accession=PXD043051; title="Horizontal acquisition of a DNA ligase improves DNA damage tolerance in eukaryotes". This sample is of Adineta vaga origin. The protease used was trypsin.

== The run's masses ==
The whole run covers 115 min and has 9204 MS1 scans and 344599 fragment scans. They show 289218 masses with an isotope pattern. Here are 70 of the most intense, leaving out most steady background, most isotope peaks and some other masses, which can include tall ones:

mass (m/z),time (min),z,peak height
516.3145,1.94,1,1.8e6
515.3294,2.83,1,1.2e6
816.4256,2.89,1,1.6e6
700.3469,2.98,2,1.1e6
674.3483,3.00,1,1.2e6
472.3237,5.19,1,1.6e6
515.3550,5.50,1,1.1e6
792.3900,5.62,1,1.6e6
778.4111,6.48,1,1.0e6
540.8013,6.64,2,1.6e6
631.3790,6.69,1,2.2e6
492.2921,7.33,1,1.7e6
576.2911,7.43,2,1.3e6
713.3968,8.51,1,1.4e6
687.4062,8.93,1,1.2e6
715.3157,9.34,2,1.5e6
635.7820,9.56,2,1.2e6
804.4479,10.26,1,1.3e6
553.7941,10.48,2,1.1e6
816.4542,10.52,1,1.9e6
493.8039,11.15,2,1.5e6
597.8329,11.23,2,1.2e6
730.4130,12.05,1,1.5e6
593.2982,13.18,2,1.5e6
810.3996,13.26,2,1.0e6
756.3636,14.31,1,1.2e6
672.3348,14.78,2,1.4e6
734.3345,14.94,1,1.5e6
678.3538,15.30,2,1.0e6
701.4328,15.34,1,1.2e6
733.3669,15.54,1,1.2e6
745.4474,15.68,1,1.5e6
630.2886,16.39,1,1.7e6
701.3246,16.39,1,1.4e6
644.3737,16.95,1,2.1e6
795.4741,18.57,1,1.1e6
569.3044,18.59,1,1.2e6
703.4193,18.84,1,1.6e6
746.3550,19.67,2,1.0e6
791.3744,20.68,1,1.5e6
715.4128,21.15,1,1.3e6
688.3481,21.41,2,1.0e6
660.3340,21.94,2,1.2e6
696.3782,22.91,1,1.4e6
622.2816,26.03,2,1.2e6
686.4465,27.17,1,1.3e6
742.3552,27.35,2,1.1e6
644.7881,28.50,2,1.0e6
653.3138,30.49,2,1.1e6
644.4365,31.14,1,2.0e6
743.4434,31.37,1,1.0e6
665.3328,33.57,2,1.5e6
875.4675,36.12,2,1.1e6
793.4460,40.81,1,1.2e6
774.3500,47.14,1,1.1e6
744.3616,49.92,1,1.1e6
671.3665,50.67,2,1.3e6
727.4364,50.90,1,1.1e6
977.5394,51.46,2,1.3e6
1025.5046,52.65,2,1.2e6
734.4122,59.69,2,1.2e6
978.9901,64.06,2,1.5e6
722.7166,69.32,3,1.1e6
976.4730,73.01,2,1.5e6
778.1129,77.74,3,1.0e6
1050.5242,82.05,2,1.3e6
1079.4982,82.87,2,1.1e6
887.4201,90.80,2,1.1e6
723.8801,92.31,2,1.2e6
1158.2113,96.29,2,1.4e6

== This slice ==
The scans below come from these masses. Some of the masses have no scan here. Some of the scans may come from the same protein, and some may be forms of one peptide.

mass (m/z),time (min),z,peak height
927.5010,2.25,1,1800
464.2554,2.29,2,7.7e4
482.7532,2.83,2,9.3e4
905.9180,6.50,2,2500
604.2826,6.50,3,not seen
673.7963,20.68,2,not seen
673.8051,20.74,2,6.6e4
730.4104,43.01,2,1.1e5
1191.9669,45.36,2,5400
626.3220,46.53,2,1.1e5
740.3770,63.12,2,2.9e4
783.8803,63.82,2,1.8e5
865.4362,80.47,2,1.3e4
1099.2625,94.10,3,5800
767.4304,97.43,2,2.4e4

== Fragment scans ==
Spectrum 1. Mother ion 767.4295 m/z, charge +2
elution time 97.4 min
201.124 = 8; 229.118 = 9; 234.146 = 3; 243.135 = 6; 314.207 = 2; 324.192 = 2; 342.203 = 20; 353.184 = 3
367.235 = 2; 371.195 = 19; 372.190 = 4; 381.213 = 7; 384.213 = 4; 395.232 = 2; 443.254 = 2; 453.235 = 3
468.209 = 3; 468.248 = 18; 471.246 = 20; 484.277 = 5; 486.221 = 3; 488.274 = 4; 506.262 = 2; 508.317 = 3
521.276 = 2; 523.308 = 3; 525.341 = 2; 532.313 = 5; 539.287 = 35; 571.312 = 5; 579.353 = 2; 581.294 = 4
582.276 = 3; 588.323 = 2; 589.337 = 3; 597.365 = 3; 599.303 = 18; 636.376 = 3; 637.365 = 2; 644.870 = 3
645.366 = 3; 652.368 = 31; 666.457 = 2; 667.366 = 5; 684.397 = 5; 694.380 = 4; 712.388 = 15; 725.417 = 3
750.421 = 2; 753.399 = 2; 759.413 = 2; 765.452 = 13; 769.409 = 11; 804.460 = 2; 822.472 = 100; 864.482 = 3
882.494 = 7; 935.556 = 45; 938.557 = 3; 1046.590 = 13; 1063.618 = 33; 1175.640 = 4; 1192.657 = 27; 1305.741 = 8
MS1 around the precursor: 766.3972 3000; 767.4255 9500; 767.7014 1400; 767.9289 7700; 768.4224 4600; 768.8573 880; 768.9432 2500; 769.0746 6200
Peak assignments: none made
What it could be: none found

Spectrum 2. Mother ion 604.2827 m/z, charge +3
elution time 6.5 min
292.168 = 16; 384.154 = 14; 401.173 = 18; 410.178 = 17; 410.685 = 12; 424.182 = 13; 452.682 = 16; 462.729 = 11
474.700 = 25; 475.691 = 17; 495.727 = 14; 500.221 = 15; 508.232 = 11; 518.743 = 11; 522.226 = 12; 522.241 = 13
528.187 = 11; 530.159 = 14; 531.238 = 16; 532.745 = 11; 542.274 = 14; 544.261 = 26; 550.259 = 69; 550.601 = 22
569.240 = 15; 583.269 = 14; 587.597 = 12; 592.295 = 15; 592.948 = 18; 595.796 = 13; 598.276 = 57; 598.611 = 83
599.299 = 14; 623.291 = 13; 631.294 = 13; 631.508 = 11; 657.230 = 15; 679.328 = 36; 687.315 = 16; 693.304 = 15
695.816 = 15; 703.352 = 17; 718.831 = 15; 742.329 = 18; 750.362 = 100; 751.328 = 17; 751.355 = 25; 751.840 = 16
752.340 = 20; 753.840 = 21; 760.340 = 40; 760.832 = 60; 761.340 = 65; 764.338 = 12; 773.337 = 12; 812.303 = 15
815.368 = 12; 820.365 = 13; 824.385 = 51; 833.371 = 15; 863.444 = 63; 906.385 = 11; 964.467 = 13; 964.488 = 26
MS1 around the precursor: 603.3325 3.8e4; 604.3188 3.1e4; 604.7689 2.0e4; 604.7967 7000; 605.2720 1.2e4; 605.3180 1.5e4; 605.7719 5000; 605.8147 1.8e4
Peak assignments:
mz,ion
750.36,y7
598.61,precursor-NH3+++
550.26,b4
863.44,y8
598.28,precursor-H2O+++
824.39,y14++
760.34,y13++
679.33,y6
964.49,y9
474.70,b7++
752.34,y13-NH3++ iso1
751.33,y13-H2O++
292.17,b2
687.32,y12-NH3++
751.84,y13-NH3++
531.24,b8++
695.82,y12++
592.30,y5
542.27,y10-H2O++
424.18,b6++
631.29,y11++
522.24,b8-H2O++
773.34,b13-H2O++
815.37,y14-H2O++
528.19,int. EC(+57.02)HT
What it could be:
#1 YKEEC(+57.02)HTIASQSETK (prob. 0.99)
From: K Homology domain-containing protein (QVE165_LOCUS2903, A0A813QZW9, Adineta steineri)

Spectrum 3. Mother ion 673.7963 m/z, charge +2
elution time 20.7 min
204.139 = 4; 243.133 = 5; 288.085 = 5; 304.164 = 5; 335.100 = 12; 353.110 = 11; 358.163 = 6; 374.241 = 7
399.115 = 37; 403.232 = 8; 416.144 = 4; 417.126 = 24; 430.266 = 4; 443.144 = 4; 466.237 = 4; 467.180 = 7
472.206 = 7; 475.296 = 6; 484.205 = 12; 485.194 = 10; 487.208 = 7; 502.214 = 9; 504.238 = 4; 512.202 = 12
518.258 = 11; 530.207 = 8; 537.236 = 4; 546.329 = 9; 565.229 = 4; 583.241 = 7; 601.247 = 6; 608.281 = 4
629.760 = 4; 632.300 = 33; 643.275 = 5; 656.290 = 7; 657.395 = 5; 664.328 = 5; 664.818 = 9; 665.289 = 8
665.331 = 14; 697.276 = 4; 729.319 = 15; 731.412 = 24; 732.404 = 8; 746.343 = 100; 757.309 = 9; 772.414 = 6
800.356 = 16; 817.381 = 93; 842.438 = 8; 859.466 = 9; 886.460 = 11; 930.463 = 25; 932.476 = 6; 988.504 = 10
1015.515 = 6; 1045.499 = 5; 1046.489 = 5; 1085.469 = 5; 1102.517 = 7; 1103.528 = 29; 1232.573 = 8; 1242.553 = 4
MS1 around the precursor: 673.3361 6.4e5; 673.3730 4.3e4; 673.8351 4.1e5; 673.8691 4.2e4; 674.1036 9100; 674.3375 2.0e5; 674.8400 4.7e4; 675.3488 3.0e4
Peak assignments:
mz,ion
746.34,y6
817.38,y7
399.12,b4-H2O
632.30,y5
930.46,y8
417.13,b4
800.36,y7-NH3
729.32,y6-NH3
512.20,b5-H2O
518.26,y4
502.21,a5
665.29,precursor-NH3++
530.21,b5
403.23,y3
583.24,b6-H2O
1102.52,y10
601.25,b6
288.09,int. DGD
1045.50,y9
697.28,b7-H2O
What it could be:
#1 EDGDLANNDAE(+14.02)R(+14.02) (prob. 0.45)
#2 EDGDLANND(+14.02)AE(+14.02)R (prob. 0.40)
From: Uncharacterized protein (EDS130_LOCUS16201, A0A814IPF3, Adineta ricciae)

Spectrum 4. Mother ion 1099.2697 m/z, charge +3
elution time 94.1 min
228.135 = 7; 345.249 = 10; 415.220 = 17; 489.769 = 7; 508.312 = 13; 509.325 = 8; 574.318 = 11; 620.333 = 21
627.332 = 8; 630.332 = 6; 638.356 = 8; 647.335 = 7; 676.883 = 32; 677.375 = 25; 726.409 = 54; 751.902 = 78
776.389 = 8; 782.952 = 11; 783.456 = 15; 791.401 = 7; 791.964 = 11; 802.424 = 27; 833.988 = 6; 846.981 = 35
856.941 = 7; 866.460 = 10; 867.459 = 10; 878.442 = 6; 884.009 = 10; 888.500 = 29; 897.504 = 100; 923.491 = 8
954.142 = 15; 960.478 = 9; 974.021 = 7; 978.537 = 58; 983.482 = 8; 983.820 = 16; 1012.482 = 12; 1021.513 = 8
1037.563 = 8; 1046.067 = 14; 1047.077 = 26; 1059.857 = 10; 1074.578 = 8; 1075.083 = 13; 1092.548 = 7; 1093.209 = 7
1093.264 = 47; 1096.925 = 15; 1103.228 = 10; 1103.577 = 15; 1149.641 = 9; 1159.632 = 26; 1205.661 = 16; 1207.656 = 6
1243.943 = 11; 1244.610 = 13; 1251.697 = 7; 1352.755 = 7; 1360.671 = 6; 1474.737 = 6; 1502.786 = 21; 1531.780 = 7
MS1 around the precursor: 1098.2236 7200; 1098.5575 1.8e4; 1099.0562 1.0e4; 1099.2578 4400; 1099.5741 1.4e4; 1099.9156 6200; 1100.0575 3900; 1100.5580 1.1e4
Peak assignments: none made
What it could be: none found

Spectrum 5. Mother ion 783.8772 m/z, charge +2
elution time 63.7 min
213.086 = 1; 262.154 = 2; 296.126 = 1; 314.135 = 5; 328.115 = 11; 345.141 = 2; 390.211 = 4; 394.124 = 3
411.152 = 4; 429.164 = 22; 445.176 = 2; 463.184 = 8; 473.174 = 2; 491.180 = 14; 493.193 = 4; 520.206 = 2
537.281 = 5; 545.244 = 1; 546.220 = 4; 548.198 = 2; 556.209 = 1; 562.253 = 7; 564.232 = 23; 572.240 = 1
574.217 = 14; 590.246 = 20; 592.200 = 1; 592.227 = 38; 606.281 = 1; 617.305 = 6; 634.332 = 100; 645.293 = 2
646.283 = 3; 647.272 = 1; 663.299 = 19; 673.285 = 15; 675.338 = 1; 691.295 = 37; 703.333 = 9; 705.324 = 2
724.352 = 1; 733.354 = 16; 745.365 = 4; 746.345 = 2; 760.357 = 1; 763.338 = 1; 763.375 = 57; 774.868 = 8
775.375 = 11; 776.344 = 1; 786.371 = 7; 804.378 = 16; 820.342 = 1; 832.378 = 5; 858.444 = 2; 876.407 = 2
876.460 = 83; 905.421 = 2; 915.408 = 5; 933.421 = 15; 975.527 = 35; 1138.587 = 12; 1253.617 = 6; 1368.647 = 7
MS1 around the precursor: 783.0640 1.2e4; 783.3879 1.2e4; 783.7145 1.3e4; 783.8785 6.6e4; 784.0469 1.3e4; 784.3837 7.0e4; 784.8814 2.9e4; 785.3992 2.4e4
Peak assignments:
mz,ion
634.33,y5
876.46,y7
763.38,y6
592.23,b5
691.30,b6
975.53,y8
564.23,a5
429.16,b4
590.25,int. PDDYV
663.30,a6
733.35,y12++
804.38,b7
673.29,b6-H2O
933.42,b8
574.22,b5-H2O
491.18,int. PDDY
1138.59,y9
328.12,int. PDD
775.38,precursor-H2O++ iso1
703.33,int. PDDYVL
774.87,precursor-H2O++
1368.65,y11
786.37,b7-H2O
1253.62,y10
617.31,y5-NH3
314.14,b3
915.41,b8-H2O
537.28,y4
745.37,y6-H2O
390.21,y3
493.19,int. DDYV
411.15,b4-H2O
394.12,int. DDY
262.15,y2
858.44,y7-H2O
746.35,y6-NH3
296.13,b3-H2O
724.35,y12-H2O++
213.09,int. PD
What it could be:
#1 TPDDYVLEPFQSR (prob. 0.99)
From: Uncharacterized protein (EDS130_LOCUS16201, A0A814IPF3, Adineta ricciae)

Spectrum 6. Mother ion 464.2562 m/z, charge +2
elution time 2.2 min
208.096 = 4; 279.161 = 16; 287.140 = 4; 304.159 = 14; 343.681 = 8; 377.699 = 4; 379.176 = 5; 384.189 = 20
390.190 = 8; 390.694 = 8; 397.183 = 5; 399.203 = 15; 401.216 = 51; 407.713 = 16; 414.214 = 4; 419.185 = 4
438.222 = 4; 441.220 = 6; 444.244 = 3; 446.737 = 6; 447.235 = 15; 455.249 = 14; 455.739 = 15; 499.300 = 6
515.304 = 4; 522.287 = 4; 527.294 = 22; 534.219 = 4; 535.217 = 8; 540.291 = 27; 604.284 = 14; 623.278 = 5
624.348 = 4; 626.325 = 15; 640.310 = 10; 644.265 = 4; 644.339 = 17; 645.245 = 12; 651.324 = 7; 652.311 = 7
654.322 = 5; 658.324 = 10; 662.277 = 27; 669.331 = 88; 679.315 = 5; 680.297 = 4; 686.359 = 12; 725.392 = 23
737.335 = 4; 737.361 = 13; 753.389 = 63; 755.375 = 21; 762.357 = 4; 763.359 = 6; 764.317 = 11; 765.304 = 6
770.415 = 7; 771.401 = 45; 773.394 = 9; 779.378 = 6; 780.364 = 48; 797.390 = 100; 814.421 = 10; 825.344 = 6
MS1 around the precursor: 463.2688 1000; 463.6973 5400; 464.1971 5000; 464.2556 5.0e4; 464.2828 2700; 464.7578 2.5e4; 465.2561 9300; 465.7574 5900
Peak assignments:
mz,ion
797.39,y6-NH3
669.33,y5-NH3
753.39,b6
401.22,y3
540.29,y4-NH3
725.39,a6
527.29,b4
384.19,y3-NH3
279.16,y4++
407.71,y6++
455.74,precursor-NH3++
399.20,y6-NH3++
304.16,y2
455.25,precursor-H2O++
686.36,y5
814.42,y6
343.68,y5++
499.30,a4
624.35,b5
287.14,y2-NH3
What it could be:
#1 IQERPER (prob. 0.99)
From: Uncharacterized protein (EDS130_LOCUS16201, A0A814IPF3, Adineta ricciae)

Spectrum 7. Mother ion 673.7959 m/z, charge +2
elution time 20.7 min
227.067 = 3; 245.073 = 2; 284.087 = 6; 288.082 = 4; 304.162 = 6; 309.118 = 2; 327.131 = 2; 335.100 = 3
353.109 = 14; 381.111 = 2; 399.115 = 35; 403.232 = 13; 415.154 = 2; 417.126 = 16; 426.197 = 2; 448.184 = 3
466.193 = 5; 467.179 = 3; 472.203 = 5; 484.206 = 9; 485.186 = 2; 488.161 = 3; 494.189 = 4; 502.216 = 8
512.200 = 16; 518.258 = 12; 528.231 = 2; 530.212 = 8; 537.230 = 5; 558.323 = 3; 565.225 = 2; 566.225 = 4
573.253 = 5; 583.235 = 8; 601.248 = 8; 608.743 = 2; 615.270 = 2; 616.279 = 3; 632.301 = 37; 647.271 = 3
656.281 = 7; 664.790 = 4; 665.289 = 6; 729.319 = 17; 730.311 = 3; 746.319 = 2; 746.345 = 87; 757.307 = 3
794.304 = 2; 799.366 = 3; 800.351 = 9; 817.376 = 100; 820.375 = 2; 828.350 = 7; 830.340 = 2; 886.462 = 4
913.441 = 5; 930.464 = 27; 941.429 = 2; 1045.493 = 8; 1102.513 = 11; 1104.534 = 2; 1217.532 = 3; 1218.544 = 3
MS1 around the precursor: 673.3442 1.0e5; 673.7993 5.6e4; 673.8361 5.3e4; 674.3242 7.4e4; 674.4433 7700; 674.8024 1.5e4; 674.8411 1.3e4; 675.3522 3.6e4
Peak assignments:
mz,ion
817.38,y7
746.35,y6
632.30,y5
399.12,b4-H2O
930.46,y8
729.32,y6-NH3
512.20,b5-H2O
417.13,b4
403.23,y3
518.26,y4
1102.51,y10
800.35,y7-NH3
583.24,b6-H2O
1045.49,y9
601.25,b6
502.22,a5
530.21,b5
284.09,b3-H2O
665.29,precursor-NH3++
913.44,y8-NH3
573.25,a6
664.79,precursor-H2O++
288.08,int. DGD
1218.54,y11 iso1
1217.53,y11
227.07,b2-H2O
799.37,y7-H2O
615.27,y5-NH3
What it could be:
#1 EDGDLANNDAE(+14.02)R(+14.02) (prob. 0.65)
#2 EDGDLANND(+14.02)AE(+14.02)R (prob. 0.20)
From: Uncharacterized protein (EDS130_LOCUS16201, A0A814IPF3, Adineta ricciae)

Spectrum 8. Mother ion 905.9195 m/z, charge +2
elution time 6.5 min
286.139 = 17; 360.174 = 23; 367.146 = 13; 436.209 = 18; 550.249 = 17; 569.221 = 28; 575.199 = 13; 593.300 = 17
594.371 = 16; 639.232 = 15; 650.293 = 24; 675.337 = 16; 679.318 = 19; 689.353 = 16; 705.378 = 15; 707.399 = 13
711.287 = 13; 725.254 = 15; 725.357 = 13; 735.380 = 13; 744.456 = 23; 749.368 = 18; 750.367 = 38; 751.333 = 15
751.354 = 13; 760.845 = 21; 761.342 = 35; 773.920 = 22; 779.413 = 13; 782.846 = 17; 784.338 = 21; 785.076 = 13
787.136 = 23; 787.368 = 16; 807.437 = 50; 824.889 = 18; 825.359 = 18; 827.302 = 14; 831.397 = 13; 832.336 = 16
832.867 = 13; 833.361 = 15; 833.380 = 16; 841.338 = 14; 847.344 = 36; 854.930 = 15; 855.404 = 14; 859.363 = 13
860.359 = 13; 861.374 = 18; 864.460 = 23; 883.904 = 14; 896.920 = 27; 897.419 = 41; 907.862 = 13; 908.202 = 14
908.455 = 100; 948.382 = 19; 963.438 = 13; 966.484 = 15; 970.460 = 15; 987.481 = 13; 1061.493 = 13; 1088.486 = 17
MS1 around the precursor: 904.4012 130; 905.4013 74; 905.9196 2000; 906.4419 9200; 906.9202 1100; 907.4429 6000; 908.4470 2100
Same neutral mass as scan 2, at another charge and at about the same time. Shared peaks include that scan's b4, y6 and y7.
Peak assignments:
mz,ion
897.42,precursor-NH3++
750.37,y7
847.34,b6
896.92,precursor-H2O++
360.17,y3-NH3
948.38,b7
679.32,y6
550.25,b4
833.36,b14++ iso1
751.33,y13-H2O++
1061.49,b8
832.87,b14++
What it could be:
#1 YKEEC(+57.02)HTIASQSETK (prob. 0.90)
From: K Homology domain-containing protein (QVE165_LOCUS2903, A0A813QZW9, Adineta steineri)

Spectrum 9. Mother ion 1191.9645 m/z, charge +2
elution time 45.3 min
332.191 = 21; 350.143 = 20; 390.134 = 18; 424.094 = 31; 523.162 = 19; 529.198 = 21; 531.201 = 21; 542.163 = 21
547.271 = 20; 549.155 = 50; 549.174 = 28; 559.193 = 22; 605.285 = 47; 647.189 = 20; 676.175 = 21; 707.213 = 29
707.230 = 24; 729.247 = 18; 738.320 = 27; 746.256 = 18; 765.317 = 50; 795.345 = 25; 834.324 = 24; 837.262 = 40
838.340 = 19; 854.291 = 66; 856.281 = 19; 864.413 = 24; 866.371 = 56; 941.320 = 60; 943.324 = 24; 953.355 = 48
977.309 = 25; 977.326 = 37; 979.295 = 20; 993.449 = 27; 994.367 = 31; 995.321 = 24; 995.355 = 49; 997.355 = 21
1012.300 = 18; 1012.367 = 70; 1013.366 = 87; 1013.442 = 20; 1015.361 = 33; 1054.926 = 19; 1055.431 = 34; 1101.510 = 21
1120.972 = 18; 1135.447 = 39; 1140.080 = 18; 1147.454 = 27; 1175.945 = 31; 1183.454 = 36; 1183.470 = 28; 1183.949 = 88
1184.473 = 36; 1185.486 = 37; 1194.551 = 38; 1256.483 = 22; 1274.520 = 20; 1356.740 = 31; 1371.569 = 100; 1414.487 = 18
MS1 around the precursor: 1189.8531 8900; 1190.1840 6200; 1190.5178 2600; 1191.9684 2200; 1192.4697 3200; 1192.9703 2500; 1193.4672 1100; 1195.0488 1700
Peak assignments:
mz,ion
1371.57,y12
1183.95,precursor-NH3++ iso1
1013.37,b9 iso1
1012.37,b9
854.29,b7
941.32,b8
866.37,y8
765.32,y7
549.16,b4
605.29,y6
837.26,b7-NH3
1183.45,precursor-NH3++
1055.43,y19++ iso1
994.37,b9-H2O
707.23,b6
995.32,b9-NH3
1256.48,b11
332.19,y3
1274.52,y11
523.16,int. TC(+57.02)TC(+57.02)
1054.93,y19++
What it could be:
#1 NC(+57.02)NC(+57.02)TGFSAPFTC(+57.02)TC(+57.02)GESANK (prob. 0.99)
From: a variant or close relative of Protein FAM221A (JYZ213_LOCUS14517, A0A814ESH8, Adineta steineri)

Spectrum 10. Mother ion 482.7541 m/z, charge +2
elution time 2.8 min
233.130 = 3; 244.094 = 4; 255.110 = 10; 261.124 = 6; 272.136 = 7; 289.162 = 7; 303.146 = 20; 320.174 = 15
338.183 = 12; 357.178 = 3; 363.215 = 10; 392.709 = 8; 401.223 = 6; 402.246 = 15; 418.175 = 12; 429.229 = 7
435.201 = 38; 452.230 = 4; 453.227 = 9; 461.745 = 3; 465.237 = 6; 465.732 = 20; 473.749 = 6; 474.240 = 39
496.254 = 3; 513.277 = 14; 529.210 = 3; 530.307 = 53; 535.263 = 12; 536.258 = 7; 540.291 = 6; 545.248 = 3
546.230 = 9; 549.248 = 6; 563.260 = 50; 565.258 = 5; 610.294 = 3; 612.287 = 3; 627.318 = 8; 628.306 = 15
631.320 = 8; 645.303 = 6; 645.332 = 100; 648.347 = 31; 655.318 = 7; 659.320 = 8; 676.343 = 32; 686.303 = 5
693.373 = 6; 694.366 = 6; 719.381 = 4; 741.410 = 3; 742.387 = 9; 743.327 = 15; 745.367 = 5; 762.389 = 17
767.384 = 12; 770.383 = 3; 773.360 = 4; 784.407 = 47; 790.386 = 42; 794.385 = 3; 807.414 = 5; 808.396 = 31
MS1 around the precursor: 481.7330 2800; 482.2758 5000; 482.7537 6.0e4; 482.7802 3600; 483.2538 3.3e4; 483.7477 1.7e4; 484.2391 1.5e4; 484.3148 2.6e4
Peak assignments:
mz,ion
645.33,y5
530.31,y4
563.26,b4
784.41,y6-NH3
790.39,b6
474.24,precursor-NH3++
435.20,b3
676.34,b5
648.35,a5
303.15,b2-NH3
762.39,a6
628.31,y5-NH3
402.25,y3
320.17,b2
513.28,y4-NH3
535.26,a4
418.18,b3-NH3
546.23,b4-NH3
659.32,b5-NH3
627.32,y5-H2O
392.71,y6-NH3++
272.14,y2-NH3
289.16,y2
401.22,y6++
473.75,precursor-H2O++
773.36,b6-NH3
244.09,int. DQ
545.25,b4-H2O
357.18,int. DQI
What it could be:
#1 YRDQINR (prob. 0.99)
From: Uncharacterized protein (EDS130_LOCUS16201, A0A814IPF3, Adineta ricciae)

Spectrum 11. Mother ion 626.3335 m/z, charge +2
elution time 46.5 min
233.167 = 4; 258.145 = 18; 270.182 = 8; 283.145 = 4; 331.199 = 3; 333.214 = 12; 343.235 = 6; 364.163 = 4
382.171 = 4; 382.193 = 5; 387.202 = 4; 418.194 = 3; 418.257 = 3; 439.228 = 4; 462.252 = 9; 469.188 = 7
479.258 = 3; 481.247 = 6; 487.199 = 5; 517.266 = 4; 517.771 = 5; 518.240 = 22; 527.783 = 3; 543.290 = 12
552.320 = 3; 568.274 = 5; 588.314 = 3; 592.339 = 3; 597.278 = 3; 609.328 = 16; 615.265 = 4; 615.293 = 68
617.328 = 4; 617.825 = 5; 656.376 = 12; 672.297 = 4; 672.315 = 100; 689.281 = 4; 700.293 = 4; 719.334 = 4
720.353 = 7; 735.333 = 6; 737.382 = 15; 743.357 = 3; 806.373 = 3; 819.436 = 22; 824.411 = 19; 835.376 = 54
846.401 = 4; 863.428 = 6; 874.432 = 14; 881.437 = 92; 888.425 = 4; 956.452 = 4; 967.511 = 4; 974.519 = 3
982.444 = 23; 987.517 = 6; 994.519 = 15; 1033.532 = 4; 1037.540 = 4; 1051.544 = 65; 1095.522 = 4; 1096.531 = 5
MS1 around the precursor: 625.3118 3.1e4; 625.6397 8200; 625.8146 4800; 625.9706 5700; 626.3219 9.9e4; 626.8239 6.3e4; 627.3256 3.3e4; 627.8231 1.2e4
Peak assignments: none made
What it could be: unassigned
Several fragments fit a peptide of similar m/z: GVLFYGPPGC(+57.02)GK (2+), giving b3 270.18, y3 364.16, y5 518.24, y6 615.29, y7 672.32, y8 835.38, y9 982.44, y10 1095.52

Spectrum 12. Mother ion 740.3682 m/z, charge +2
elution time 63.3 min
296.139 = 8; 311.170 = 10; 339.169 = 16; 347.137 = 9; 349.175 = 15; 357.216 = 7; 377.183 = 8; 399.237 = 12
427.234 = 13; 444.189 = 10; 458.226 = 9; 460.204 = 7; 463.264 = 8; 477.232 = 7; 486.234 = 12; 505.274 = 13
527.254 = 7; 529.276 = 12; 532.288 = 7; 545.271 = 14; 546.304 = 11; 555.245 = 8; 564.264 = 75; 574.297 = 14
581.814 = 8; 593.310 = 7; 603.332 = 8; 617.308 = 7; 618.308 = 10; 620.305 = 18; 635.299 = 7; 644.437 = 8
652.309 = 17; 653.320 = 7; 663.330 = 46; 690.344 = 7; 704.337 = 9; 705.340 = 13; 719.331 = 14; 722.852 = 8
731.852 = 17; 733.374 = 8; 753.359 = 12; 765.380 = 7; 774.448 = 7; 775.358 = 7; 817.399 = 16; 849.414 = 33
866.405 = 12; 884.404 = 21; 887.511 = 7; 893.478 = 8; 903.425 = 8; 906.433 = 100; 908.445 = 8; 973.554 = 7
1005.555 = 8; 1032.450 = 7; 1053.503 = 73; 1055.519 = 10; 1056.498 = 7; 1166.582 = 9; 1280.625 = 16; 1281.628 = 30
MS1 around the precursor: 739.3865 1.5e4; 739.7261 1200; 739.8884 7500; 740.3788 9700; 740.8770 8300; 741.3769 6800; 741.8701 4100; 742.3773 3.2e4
Peak assignments:
mz,ion
906.43,y8
564.26,y5
1053.50,y9
663.33,y6
849.41,y7
731.85,precursor-NH3++
817.40,b8
1280.63,y12
349.18,y3
574.30,b6
427.23,b5
399.24,a5
546.30,a6
1166.58,y10
296.14,b4-H2O
527.25,y9++
477.23,y4
460.20,y4-NH3
What it could be:
#1 AQGGIFGWVSQSDK (prob. 0.99)
From: Isochorismatase-like domain-containing protein (KXQ929_LOCUS39217, A0A820AMS0, Adineta steineri)

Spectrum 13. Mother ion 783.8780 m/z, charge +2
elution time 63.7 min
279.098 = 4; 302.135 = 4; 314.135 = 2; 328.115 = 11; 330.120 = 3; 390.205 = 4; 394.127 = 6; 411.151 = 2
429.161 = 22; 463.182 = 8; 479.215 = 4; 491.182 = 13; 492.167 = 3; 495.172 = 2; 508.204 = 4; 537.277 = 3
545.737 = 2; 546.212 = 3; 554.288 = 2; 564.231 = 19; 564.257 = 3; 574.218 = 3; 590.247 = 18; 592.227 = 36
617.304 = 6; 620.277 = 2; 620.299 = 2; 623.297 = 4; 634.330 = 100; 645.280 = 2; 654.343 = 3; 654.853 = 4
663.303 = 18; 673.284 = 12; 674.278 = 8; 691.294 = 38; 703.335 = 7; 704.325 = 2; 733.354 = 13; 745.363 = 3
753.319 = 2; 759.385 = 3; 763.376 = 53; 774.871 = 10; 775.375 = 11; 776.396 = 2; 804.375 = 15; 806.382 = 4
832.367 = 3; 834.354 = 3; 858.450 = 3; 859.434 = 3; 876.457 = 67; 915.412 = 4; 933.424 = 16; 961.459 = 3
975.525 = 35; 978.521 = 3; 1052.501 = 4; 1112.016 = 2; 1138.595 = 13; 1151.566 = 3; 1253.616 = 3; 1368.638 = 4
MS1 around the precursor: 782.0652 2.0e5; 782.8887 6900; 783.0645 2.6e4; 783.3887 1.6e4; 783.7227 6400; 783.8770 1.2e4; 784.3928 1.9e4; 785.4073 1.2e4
Same precursor as scan 5 and at about the same time. The peaks in common include that scan's y5, y6, y7, y8, y9, y10, y11 and y12++.
Peak assignments:
mz,ion
634.33,y5
876.46,y7
763.38,y6
691.29,b6
592.23,b5
975.53,y8
429.16,b4
564.23,a5
663.30,a6
590.25,int. PDDYV
933.42,b8
804.38,b7
733.35,y12++
1138.60,y9
673.28,b6-H2O
775.38,precursor-NH3++
328.12,int. PDD
774.87,precursor-H2O++
617.30,y5-NH3
394.13,int. DDY
915.41,b8-H2O
390.21,y3
279.10,int. DY
1368.64,y11
745.36,y6-H2O
574.22,b5-H2O
1253.62,y10
858.45,y7-H2O
859.43,y7-NH3
537.28,y4
314.14,b3
411.15,b4-H2O
What it could be:
#1 TPDDYVLEPFQSR (prob. 0.99)
From: Uncharacterized protein (EDS130_LOCUS16201, A0A814IPF3, Adineta ricciae)

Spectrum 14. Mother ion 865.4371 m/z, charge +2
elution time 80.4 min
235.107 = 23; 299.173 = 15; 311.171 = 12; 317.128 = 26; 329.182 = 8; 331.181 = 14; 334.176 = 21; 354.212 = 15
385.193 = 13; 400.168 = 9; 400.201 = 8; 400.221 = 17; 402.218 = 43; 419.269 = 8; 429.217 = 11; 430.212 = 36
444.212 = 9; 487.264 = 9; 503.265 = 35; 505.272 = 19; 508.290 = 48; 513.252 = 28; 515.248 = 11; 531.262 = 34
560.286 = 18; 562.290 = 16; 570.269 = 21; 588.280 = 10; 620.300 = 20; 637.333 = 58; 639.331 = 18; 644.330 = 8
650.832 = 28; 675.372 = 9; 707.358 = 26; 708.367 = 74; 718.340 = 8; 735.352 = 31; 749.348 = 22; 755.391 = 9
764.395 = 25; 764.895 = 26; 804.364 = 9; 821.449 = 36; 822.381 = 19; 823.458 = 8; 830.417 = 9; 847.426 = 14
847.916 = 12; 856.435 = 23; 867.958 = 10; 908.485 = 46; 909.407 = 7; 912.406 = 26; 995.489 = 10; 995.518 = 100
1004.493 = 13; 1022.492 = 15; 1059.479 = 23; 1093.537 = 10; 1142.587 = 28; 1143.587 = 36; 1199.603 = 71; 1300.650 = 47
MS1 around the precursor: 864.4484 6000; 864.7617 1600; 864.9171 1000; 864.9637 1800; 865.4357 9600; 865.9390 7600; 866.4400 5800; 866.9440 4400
Peak assignments:
mz,ion
995.52,y9
708.37,y6
1199.60,y11
637.33,y5
508.29,y4
1300.65,y12
908.49,y8
402.22,a5
1143.59,y10 iso1
821.45,y7
430.21,b5
503.27,a6
531.26,b6
735.35,b8
650.83,y12++
513.25,b6-H2O
1142.59,y10
317.13,b4
764.90,y15++ iso1
707.36,a8
764.40,y15++
856.44,precursor-H2O++
235.11,int. FS
570.27,b7-H2O
334.18,int. GYL
620.30,y5-NH3
822.38,b9
560.29,a7
1022.49,b11
1004.49,b11-H2O
588.28,b7
1093.54,b12
804.36,b9-H2O
755.39,y15-H2O++
329.18,int. GGLT
909.41,b10
What it could be:
#1 AMGGLTGFSSLAEGYLR (prob. 0.99)
From: Protein FAM221A (JYZ213_LOCUS14517, A0A814ESH8, Adineta steineri)

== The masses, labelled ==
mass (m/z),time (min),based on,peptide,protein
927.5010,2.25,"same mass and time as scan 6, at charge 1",IQERPER,Uncharacterized protein (A0A814IPF3)
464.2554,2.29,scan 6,IQERPER,Uncharacterized protein (A0A814IPF3)
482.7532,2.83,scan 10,YRDQINR,Uncharacterized protein (A0A814IPF3)
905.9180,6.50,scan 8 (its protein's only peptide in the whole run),YKEEC(+57.02)HTIASQSETK,K Homology domain-containing protein (A0A813QZW9) (rests on one peptide)
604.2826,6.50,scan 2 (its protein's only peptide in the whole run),YKEEC(+57.02)HTIASQSETK,K Homology domain-containing protein (A0A813QZW9) (rests on one peptide)
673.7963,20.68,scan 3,EDGDLANNDAE(+14.02)R(+14.02) (site uncertain),Uncharacterized protein (A0A814IPF3)
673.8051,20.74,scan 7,EDGDLANNDAE(+14.02)R(+14.02) (site uncertain),Uncharacterized protein (A0A814IPF3)
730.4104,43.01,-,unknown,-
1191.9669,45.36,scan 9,NC(+57.02)NC(+57.02)TGFSAPFTC(+57.02)TC(+57.02)GESANK,a variant or close relative of Protein FAM221A (A0A814ESH8)
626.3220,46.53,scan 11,unknown,-
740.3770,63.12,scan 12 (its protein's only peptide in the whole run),AQGGIFGWVSQSDK,Isochorismatase-like domain-containing protein (A0A820AMS0) (rests on one peptide)
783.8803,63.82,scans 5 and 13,TPDDYVLEPFQSR,Uncharacterized protein (A0A814IPF3)
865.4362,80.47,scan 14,AMGGLTGFSSLAEGYLR,Protein FAM221A (A0A814ESH8)
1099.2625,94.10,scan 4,unknown,-
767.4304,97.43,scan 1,unknown,-

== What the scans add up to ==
- Scans 3, 5, 6, 7, 10 and 13: 4 peptides of Uncharacterized protein (EDS130_LOCUS16201, A0A814IPF3, Adineta ricciae). These scans cover residues 21-27, 45-51, 60-72 and 105-116 of its 125 residues.
- Scans 9 and 14: 2 peptides of Protein FAM221A (JYZ213_LOCUS14517, A0A814ESH8, Adineta steineri) or of its close relatives.